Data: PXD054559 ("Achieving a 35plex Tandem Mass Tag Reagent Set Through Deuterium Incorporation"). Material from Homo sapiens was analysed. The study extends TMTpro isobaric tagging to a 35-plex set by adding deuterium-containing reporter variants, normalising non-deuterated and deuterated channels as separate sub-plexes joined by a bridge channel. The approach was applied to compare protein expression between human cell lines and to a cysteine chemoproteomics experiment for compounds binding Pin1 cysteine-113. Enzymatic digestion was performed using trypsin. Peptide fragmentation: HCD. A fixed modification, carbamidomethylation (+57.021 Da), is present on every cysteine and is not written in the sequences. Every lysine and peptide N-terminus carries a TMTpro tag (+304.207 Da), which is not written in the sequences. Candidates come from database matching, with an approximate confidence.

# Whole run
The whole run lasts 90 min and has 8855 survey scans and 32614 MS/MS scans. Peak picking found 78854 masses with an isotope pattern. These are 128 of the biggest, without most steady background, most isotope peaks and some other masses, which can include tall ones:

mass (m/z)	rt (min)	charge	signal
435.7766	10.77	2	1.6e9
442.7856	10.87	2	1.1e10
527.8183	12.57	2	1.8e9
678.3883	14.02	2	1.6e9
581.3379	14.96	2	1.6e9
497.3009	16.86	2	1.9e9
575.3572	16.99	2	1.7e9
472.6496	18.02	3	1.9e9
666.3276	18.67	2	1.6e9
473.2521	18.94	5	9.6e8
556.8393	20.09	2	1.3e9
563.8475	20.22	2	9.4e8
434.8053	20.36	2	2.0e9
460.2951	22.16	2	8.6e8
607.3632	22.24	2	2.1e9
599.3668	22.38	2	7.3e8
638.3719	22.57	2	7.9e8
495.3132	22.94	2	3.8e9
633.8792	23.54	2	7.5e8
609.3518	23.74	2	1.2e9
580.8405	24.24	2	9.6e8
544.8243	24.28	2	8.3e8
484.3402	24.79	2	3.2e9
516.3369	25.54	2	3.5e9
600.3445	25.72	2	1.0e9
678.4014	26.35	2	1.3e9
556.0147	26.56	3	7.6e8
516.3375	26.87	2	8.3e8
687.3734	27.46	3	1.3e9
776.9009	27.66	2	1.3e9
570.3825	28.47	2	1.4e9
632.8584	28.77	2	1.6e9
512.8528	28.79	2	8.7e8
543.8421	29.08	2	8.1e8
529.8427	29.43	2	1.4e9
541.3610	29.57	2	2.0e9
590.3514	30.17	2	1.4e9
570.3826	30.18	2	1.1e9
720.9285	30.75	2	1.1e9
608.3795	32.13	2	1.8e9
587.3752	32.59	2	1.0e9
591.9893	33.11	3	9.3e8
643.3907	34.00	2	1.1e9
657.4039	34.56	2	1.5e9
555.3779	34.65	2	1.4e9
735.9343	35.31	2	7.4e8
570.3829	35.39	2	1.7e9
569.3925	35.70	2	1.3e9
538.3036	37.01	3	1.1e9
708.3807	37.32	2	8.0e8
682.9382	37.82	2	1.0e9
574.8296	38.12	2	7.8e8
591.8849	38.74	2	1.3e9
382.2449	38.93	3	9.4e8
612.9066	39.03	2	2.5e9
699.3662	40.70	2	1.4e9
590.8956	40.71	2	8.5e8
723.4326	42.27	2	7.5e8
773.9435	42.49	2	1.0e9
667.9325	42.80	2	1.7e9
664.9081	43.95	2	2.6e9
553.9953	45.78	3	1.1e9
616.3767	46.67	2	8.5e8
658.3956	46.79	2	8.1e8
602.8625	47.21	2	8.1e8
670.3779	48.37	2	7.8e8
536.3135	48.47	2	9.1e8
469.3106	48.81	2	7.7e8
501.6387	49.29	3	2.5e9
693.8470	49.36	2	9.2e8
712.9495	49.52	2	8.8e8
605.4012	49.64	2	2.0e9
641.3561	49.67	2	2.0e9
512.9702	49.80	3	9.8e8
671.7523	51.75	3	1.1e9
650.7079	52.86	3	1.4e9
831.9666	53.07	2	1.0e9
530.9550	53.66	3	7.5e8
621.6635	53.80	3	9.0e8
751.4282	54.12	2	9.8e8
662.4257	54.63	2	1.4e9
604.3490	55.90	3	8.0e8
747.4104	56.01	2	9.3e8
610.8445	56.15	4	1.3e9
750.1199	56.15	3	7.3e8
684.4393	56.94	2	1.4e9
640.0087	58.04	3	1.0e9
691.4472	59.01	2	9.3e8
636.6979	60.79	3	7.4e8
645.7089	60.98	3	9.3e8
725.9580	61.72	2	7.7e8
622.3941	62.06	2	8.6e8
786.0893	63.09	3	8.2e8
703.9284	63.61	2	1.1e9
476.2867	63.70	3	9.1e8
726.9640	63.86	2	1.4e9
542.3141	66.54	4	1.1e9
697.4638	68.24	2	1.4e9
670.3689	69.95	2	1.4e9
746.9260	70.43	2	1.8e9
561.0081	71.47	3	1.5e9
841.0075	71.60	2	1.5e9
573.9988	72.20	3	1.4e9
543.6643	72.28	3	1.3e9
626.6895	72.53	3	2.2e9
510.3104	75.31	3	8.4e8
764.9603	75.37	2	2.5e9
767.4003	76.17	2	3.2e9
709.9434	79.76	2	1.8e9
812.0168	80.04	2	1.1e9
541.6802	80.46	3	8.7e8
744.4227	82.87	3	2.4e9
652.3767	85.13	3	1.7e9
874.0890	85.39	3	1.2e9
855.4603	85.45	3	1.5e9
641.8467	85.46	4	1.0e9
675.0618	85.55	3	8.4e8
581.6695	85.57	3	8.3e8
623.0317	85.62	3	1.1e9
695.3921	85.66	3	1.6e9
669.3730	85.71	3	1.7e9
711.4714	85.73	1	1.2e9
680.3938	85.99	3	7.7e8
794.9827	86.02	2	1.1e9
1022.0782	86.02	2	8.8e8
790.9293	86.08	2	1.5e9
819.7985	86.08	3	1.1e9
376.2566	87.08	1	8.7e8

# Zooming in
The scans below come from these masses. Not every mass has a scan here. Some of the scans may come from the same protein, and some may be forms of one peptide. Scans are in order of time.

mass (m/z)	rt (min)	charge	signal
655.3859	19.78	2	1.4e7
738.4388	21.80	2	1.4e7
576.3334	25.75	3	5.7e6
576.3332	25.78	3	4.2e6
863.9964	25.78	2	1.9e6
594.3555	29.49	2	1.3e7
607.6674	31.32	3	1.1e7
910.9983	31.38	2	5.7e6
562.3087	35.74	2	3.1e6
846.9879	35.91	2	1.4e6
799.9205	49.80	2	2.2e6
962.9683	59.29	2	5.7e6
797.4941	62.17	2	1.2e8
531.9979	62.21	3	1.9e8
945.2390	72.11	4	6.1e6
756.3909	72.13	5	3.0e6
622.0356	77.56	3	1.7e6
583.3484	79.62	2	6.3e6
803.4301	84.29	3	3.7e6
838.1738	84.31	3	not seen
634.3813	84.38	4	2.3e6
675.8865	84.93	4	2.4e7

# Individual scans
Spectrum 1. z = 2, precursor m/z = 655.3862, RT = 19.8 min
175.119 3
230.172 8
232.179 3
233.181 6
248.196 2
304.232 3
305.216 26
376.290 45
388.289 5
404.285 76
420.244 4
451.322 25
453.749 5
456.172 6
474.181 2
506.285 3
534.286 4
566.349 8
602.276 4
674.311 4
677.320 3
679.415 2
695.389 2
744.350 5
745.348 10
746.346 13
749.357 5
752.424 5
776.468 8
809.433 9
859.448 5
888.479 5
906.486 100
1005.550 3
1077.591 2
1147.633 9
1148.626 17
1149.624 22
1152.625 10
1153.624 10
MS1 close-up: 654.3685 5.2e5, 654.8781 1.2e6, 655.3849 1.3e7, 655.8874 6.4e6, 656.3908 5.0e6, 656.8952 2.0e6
Interpreted peaks: 906.486 is y(6)+, 404.285 is b(1)+, 376.290 is a(1)+, 305.216 is tag ion, 451.322 is y(1)+, 809.433 is y(5)+, 566.349 is y(2)+, 456.172 is internal PGGED, 752.424 is y(4)+, 859.448 is b(6)+, 453.749 is y(6)++, 888.479 is y(6)-H2O+, 695.389 is y(3)+
Peptide call: VPGGEDK
Probability correct: 0.99

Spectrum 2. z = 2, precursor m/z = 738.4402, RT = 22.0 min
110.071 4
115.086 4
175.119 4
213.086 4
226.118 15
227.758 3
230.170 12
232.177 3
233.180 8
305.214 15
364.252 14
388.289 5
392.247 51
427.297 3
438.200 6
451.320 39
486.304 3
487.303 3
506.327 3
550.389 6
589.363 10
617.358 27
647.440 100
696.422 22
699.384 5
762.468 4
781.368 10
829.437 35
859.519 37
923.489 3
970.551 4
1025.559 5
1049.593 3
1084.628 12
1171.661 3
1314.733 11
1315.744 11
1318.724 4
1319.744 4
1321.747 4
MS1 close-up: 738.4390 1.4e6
Interpreted peaks: 647.440 is y(3)+, 392.247 is b(1)+, 451.320 is y(1)+, 859.519 is y(5)+, 829.437 is b(5)+, 617.358 is b(3)+, 305.214 is tag ion, 226.118 is internal PQ, 364.252 is a(1)+, 1084.628 is y(7)+, 589.363 is a(3)+, 438.200 is internal PQPD, 550.389 is y(2)+, 1025.559 is b(7)+, 970.551 is y(6)-NH3+, 762.468 is y(4)+, 213.086 is internal PD
Peptide call: SPQPDPVK
Probability correct: 0.99

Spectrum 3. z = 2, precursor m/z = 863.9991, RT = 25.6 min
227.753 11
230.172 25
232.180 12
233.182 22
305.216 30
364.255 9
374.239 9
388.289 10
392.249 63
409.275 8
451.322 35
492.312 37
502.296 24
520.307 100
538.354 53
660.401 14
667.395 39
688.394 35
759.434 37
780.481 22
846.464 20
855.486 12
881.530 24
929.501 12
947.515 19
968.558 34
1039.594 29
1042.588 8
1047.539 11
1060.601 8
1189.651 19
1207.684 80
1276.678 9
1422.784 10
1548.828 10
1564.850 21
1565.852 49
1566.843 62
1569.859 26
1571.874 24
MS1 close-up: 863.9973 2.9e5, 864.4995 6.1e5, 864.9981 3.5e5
Interpreted peaks: 520.307 is b(2)+, 1207.684 is y(9)+, 392.249 is b(1)+, 538.354 is y(2)+, 667.395 is y(3)+, 492.312 is a(2)+, 759.434 is b(5)+, 688.394 is b(4)+, 451.322 is y(1)+, 968.558 is y(6)+, 305.216 is tag ion, 1039.594 is y(7)+, 502.296 is b(2)-H2O+, 881.530 is y(5)+, 780.481 is y(4)+, 846.464 is b(6)+, 947.515 is b(7)+, 1189.651 is b(9)+, 660.401 is a(4)+, 929.501 is b(7)-H2O+, 855.486 is prec-NH3++, 364.255 is a(1)+, 1276.678 is b(10)+, 1042.588 is b(8)-H2O+, 1060.601 is b(8)+
Peptide call: SQPAASTLESK
Probability correct: 0.99

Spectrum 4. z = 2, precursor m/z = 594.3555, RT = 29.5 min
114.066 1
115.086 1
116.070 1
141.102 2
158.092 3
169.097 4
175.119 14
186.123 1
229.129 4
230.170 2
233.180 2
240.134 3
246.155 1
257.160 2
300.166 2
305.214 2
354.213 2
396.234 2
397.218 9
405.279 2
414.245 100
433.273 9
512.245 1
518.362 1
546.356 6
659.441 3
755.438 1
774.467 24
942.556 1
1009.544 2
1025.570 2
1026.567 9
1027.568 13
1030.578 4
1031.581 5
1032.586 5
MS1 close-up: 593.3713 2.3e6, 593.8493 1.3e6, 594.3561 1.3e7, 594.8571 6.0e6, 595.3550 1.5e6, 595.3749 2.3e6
Interpreted peaks: 414.245 is y(4)+, 774.467 is b(4)+, 175.119 is y(1)+, 433.273 is b(1)+, 397.218 is y(4)-NH3+, 546.356 is b(2)+, 169.097 is internal PA, 229.129 is y(2)-NH3+, 659.441 is b(3)+, 240.134 is internal PAA, 158.092 is y(1)-NH3+, 141.102 is internal PA-CO, 396.234 is y(4)-H2O+, 305.214 is tag ion, 405.279 is a(1)+, 300.166 is y(3)-NH3+, 246.155 is y(2)+, 518.362 is a(2)+, 755.438 is y(7)+, 512.245 is y(5)-NH3+, 942.556 is b(6)+
Peptide call: QILDPAAR
Probability correct: 0.99

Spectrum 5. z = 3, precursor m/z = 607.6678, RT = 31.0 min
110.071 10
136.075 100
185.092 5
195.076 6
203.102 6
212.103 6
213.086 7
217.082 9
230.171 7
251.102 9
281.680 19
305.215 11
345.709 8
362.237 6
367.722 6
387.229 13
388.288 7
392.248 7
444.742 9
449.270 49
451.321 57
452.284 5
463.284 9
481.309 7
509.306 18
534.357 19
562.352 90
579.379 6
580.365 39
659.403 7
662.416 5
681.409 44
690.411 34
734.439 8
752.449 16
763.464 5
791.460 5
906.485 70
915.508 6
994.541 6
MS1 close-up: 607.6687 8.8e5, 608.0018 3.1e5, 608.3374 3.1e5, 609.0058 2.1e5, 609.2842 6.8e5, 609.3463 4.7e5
Interpreted peaks: 136.075 is imm(Y), 562.352 is b(3)+, 906.485 is b(6)+, 451.321 is y(1)+, 449.270 is b(2)+, 681.409 is y(3)+, 580.365 is y(2)+, 690.411 is b(4)+, 534.357 is a(3)+, 281.680 is y(2)-H2O++, 752.449 is y(4)+, 305.215 is tag ion, 217.082 is internal TD, 734.439 is y(4)-H2O+, 392.248 is b(1)+, 915.508 is y(5)+, 367.722 is y(4)-H2O++, 791.460 is b(5)+, 763.464 is a(5)+, 662.416 is a(4)+
Peptide call: SGLQTDYATEK
Probability correct: 0.99

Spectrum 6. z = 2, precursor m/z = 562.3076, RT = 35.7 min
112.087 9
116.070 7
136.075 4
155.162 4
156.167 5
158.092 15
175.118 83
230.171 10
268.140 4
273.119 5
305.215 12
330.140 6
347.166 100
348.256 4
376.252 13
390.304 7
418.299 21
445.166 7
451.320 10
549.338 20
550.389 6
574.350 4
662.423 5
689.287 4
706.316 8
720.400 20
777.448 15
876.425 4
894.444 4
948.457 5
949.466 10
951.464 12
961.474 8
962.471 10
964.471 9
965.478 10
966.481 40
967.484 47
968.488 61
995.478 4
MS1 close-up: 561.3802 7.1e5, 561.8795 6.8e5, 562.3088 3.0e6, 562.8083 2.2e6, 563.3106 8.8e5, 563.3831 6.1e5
Interpreted peaks: 347.166 is y(3)+, 175.118 is y(1)+, 418.299 is b(1)+, 549.338 is b(2)+, 158.092 is y(1)-NH3+, 777.448 is b(4)+, 305.215 is tag ion, 112.087 is imm(R-NH3), 706.316 is y(6)+, 445.166 is y(4)-NH3+, 390.304 is a(1)+, 330.140 is y(3)-NH3+, 662.423 is b(3)+, 273.119 is y(2)-NH3+, 689.287 is y(6)-NH3+
Peptide call: LMLDGDR
Probability correct: 0.99

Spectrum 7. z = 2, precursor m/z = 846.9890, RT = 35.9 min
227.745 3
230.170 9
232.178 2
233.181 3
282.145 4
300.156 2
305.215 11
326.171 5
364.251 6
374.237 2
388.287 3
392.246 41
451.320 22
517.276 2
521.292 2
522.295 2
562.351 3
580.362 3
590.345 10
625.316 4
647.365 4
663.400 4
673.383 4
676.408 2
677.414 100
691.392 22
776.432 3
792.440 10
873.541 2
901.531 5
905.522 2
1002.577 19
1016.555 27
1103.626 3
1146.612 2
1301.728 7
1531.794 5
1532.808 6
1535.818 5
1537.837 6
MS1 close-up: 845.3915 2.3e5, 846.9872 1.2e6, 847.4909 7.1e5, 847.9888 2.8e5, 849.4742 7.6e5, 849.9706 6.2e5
Interpreted peaks: 677.414 is y(3)+, 392.246 is b(1)+, 1016.555 is b(7)+, 451.320 is y(1)+, 691.392 is b(4)+, 1002.577 is y(6)+, 305.215 is tag ion, 792.440 is y(4)+, 590.345 is b(3)+, 1301.728 is y(9)+, 364.251 is a(1)+, 326.171 is internal PID, 901.531 is b(6)+, 673.383 is b(4)-H2O+, 625.316 is internal PTTPID, 663.400 is a(4)+, 282.145 is internal PTT-H2O, 580.362 is y(2)+, 562.351 is a(3)+, 1103.626 is y(7)+, 300.156 is internal PTT, 905.522 is y(5)+
Peptide call: SPTTPIDPEK
Probability correct: 0.99

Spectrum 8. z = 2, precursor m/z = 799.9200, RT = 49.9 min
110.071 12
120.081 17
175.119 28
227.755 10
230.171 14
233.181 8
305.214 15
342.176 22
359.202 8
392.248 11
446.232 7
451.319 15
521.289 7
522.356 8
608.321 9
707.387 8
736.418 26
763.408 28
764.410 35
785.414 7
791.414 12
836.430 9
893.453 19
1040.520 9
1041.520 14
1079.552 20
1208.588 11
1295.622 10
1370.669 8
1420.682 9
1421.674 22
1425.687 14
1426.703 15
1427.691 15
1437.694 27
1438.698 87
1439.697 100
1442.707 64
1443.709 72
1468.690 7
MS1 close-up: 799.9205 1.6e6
Interpreted peaks: 763.408 is y(7)+, 175.119 is y(1)+, 342.176 is y(3)-NH3+, 893.453 is b(6)+, 120.081 is imm(F), 305.214 is tag ion, 791.414 is prec-NH3++, 392.248 is b(1)+, 608.321 is b(3)+, 836.430 is b(5)+, 1040.520 is b(7)+, 707.387 is b(4)+, 359.202 is y(3)+, 446.232 is y(4)+, 521.289 is b(2)+
Peptide call: SESVEGFLSPSR
Probability correct: 0.99

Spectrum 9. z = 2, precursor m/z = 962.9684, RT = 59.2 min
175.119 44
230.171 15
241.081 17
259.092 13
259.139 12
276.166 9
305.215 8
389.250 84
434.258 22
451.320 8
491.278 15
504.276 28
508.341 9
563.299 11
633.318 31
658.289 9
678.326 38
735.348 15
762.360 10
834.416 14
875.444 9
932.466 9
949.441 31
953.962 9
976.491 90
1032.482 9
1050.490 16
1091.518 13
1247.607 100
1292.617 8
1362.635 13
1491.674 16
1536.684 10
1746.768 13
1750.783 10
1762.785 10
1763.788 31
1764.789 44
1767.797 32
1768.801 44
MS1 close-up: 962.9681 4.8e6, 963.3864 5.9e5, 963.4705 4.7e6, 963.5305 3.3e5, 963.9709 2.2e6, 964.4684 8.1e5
Interpreted peaks: 1247.607 is y(11)+, 976.491 is y(8)+, 389.250 is y(3)+, 175.119 is y(1)+, 678.326 is b(3)+, 633.318 is y(5)+, 949.441 is b(6)+, 504.276 is y(4)+, 434.258 is b(1)+, 241.081 is internal EE-H2O, 1491.674 is y(13)+, 1050.490 is b(7)+, 735.348 is b(4)+, 834.416 is b(5)+, 259.092 is internal EE, 1091.518 is y(9)+, 1362.635 is y(12)+, 259.139 is y(2)-NH3+, 563.299 is b(2)+, 1536.684 is b(11)+, 762.360 is y(6)+, 953.962 is prec-H2O++, 875.444 is y(7)+, 276.166 is y(2)+, 1032.482 is b(7)-H2O+, 305.215 is tag ion, 1292.617 is b(9)+
Peptide call: EEDGVDTIEEDLTR
Probability correct: 0.99

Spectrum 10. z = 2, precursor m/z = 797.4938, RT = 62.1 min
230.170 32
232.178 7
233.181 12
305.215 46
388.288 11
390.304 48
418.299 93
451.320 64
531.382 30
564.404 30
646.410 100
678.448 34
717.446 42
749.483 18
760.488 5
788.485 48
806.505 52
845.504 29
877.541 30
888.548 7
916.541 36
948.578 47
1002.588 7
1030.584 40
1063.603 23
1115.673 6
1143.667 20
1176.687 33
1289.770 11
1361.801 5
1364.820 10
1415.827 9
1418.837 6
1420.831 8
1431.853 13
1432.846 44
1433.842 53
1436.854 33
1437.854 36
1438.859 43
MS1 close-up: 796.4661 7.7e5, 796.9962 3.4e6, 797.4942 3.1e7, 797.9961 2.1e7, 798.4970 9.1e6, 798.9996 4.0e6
Interpreted peaks: 646.410 is b(3)+, 418.299 is b(1)+, 451.320 is y(1)+, 806.505 is y(5)+, 788.485 is b(5)+, 390.304 is a(1)+, 948.578 is y(7)+, 305.215 is tag ion, 717.446 is b(4)+, 1030.584 is b(8)+, 916.541 is b(7)+, 678.448 is y(3)+, 1176.687 is y(9)+, 531.382 is b(2)+, 564.404 is y(2)+, 877.541 is y(6)+, 845.504 is b(6)+, 1063.603 is y(8)+, 1143.667 is b(9)+, 749.483 is y(4)+, 1002.588 is a(8)+, 888.548 is a(7)+, 1115.673 is a(9)+, 760.488 is a(5)+
Peptide call: ILDAAGANLK
Probability correct: 0.99

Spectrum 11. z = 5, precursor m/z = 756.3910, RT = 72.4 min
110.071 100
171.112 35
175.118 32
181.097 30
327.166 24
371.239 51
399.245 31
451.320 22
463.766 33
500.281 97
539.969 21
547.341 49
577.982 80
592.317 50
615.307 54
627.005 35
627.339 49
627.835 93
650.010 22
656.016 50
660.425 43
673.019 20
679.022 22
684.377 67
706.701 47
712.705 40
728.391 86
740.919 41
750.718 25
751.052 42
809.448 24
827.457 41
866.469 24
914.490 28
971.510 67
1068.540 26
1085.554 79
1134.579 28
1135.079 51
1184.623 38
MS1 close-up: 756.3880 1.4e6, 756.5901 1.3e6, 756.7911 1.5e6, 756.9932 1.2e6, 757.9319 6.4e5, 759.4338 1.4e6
Interpreted peaks: 110.071 is imm(H), 500.281 is y(4)+, 627.835 is b(8)++, 728.391 is y(6)+, 577.982 is b(12)+++, 1085.554 is y(10)+, 971.510 is y(9)+, 684.377 is b(9)++, 615.307 is y(5)+, 371.239 is y(3)+, 1135.079 is b(17)++ isotope, 656.016 is b(14)+++, 592.317 is b(7)++, 627.339 is b(13)+++ isotope, 547.341 is b(2)+, 660.425 is b(3)+, 740.919 is b(10)++, 827.457 is y(7)+, 1184.623 is y(11)+, 627.005 is b(13)+++, 463.766 is b(5)++, 175.118 is y(1)+, 399.245 is b(4)++, 914.490 is y(8)+, 1134.579 is b(17)++, 327.166 is internal PTQ, 809.448 is b(11)++, 866.469 is b(12)++, 539.969 is b(11)+++
Peptide call: IEIHEQEAILHNFSSTNPTQVNGSVIDEPVR
Probability correct: 0.99

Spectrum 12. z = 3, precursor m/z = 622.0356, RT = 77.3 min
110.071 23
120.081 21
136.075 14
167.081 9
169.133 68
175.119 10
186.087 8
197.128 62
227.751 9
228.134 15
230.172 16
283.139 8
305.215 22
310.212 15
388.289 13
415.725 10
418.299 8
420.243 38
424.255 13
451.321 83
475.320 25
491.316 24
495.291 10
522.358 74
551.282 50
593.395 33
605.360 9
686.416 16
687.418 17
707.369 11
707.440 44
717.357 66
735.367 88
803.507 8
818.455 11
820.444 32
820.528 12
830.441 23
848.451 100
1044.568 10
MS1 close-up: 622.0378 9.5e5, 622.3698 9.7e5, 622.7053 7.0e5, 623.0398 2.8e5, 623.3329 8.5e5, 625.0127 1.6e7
Interpreted peaks: 848.451 is b(5)+, 735.367 is b(4)+, 451.321 is y(1)+, 522.358 is y(2)+, 169.133 is internal PV-CO, 717.357 is b(4)-H2O+, 197.128 is internal PV, 551.282 is b(2)+, 707.440 is y(4)+, 420.243 is b(1)+, 593.395 is y(3)+, 830.441 is b(5)-H2O+, 305.215 is tag ion, 310.212 is internal IPV, 228.134 is internal LN, 424.255 is internal PVLN, 820.528 is y(5)+, 707.369 is a(4)+, 495.291 is internal PVLNA, 1044.568 is b(7)+, 186.087 is internal NA
Peptide call: DMPSIPVLNAAK
Probability correct: 0.99

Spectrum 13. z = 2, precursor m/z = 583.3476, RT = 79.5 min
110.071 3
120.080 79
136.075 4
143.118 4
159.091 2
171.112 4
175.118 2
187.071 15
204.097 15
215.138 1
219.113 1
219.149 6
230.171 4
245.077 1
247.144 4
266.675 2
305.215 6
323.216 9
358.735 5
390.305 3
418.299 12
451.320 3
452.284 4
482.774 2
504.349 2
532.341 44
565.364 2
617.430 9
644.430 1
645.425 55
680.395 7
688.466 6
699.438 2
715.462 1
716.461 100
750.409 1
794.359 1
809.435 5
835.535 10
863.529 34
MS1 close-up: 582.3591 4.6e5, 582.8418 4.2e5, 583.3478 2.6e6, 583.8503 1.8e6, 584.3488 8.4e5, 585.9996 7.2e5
Interpreted peaks: 716.461 is b(4)+, 120.080 is imm(F), 645.425 is b(3)+, 532.341 is b(2)+, 863.529 is b(5)+, 187.071 is y(2)-NH3+, 204.097 is y(2)+, 418.299 is b(1)+, 835.535 is a(5)+, 617.430 is a(3)+, 219.149 is internal FV-CO, 688.466 is a(4)+, 305.215 is tag ion, 171.112 is internal VA, 143.118 is internal VA-CO, 247.144 is internal FV, 390.305 is a(1)+, 504.349 is a(2)+, 699.438 is b(4)-NH3+, 219.113 is internal AF
Peptide call: LNLAFVAN
Probability correct: 0.99

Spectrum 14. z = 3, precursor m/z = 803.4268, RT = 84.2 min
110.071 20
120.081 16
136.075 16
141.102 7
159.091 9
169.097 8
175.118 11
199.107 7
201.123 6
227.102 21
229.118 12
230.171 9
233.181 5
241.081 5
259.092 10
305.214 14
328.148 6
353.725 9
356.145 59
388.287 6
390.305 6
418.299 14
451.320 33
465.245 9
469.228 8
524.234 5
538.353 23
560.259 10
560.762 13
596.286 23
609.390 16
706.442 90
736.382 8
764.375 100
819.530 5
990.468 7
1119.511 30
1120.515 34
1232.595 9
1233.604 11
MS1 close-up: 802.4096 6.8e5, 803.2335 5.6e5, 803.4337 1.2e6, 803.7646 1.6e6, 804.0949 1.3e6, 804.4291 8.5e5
Interpreted peaks: 764.375 is b(4)+, 706.442 is y(4)+, 356.145 is internal PEE, 1120.515 is b(7)+ isotope, 451.320 is y(1)+, 1119.511 is b(7)+, 596.286 is b(2)+, 538.353 is y(2)+, 227.102 is internal PE, 609.390 is y(3)+, 305.214 is tag ion, 229.118 is internal VE, 1233.604 is b(8)+ isotope, 259.092 is internal EE, 465.245 is b(1)+, 1232.595 is b(8)+, 353.725 is y(4)++, 169.097 is internal PA, 469.228 is internal PEEI, 736.382 is a(4)+, 141.102 is internal PA-CO, 990.468 is b(6)+, 199.107 is internal PE-CO, 201.123 is internal VE-CO, 819.530 is y(5)+, 241.081 is internal EE-H2O, 524.234 is internal PAPEE
Peptide call: CMPAPEEIVEELPASK
Probability correct: 0.99

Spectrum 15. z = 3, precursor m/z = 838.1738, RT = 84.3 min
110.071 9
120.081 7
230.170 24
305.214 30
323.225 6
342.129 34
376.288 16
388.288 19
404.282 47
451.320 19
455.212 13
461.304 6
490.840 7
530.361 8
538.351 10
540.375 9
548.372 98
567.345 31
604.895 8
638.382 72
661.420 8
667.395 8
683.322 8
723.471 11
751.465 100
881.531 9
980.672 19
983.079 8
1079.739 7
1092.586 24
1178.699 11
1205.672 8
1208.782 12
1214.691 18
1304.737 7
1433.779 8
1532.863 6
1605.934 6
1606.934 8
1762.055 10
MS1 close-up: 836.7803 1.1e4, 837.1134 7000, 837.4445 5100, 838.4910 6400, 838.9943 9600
Interpreted peaks: 751.465 is b(4)+, 548.372 is y(2)+, 638.382 is b(3)+, 404.282 is b(1)+, 342.129 is internal PED, 567.345 is b(2)+, 305.214 is tag ion, 1092.586 is b(7)+, 980.672 is y(3)+, 451.320 is y(1)+, 376.288 is a(1)+, 455.212 is internal LPED, 1208.782 is y(5)+, 723.471 is a(4)+, 1762.055 is y(10)+, 881.531 is y(10)++, 540.375 is y(4)++, 983.079 is b(12)++, 683.322 is internal PEDLVE, 604.895 is y(5)++, 1433.779 is b(10)+, 1205.672 is b(8)+, 661.420 is internal EVK, 530.361 is y(2)-H2O+, 490.840 is y(3)++, 1304.737 is b(9)+, 1079.739 is y(4)+, 1532.863 is b(11)+
Peptide call: VYALPEDLVEVKPK
Probability correct: 0.90

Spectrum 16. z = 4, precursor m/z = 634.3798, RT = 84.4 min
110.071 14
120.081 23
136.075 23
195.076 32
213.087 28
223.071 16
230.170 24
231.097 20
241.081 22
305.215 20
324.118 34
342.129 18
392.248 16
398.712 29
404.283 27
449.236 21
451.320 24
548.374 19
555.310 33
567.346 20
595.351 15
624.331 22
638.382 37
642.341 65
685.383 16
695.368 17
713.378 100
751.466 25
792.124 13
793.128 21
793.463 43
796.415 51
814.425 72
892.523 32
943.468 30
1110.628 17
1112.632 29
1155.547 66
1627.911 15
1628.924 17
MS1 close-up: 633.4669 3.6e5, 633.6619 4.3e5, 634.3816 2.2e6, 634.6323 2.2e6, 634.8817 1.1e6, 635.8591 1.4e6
Interpreted peaks: 638.382 is b(3)+, 892.523 is y(10)++, 404.283 is b(1)+, 751.466 is b(4)+, 451.320 is y(1)+, 136.075 is imm(Y), 305.215 is tag ion, 567.346 is b(2)+, 548.374 is y(2)+, 595.351 is y(10)+++
Peptide call: VYALPEDLVEVKPK + a sodium ion in place of a proton (+21.982 Da) (site open)
Probability correct: 0.40

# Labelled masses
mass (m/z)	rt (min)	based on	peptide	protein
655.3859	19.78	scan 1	VPGGEDK	MKI67
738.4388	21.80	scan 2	SPQPDPVK	MKI67
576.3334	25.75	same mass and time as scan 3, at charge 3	SQPAASTLESK	MKI67
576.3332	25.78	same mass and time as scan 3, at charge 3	SQPAASTLESK	MKI67
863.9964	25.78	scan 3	SQPAASTLESK	MKI67
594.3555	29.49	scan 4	QILDPAAR	MKI67
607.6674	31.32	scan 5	SGLQTDYATEK	MKI67
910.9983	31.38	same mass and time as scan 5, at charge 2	SGLQTDYATEK	MKI67
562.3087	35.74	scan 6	LMLDGDR	PLS3
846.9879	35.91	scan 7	SPTTPIDPEK	CAMSAP2
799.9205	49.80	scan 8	SESVEGFLSPSR	CAMSAP2
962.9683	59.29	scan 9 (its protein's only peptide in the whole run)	EEDGVDTIEEDLTR	ERICH1 (rests on one peptide)
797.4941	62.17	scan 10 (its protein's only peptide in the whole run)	ILDAAGANLK	GRHPR (rests on one peptide)
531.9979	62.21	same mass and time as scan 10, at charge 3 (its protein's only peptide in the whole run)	ILDAAGANLK	GRHPR (rests on one peptide)
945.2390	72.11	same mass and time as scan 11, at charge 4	IEIHEQEAILHNFSSTNPTQVNGSVIDEPVR	MKI67
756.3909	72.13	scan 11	IEIHEQEAILHNFSSTNPTQVNGSVIDEPVR	MKI67
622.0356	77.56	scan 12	DMPSIPVLNAAK	CAMSAP2
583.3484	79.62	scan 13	LNLAFVAN	PLS3 (or a close relative)
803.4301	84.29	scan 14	CMPAPEEIVEELPASK	MKI67
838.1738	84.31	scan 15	VYALPEDLVEVKPK	PLS3
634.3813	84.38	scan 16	VYALPEDLVEVKPK plus a sodium ion in place of a proton (+21.982 Da), site not determined (only a guess)	PLS3, if the peptide is right
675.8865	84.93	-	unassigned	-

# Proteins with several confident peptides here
- Scans 1, 2, 3, 4, 5, 11 and 14: 7 peptides of Proliferation marker protein Ki-67 (MKI67, P46013). These scans cover residues 51-81, 264-274, 1074-1081, 1423-1429, 1983-1990, 3014-3029 and 3207-3217 of its 3256 residues.
- Scans 6, 13 and 15: 3 peptides of Plastin-3 (PLS3, P13797). These scans cover residues 60-66, 365-372 and 600-613 of its 630 residues. 1 of the peptides could also come from a close relative. Scan 16 may belong here too.
- Scans 7, 8 and 12: 3 peptides of Calmodulin-regulated spectrin-associated protein 2 (CAMSAP2, Q08AD1). These scans cover residues 357-368, 862-871 and 1311-1322 of its 1489 residues.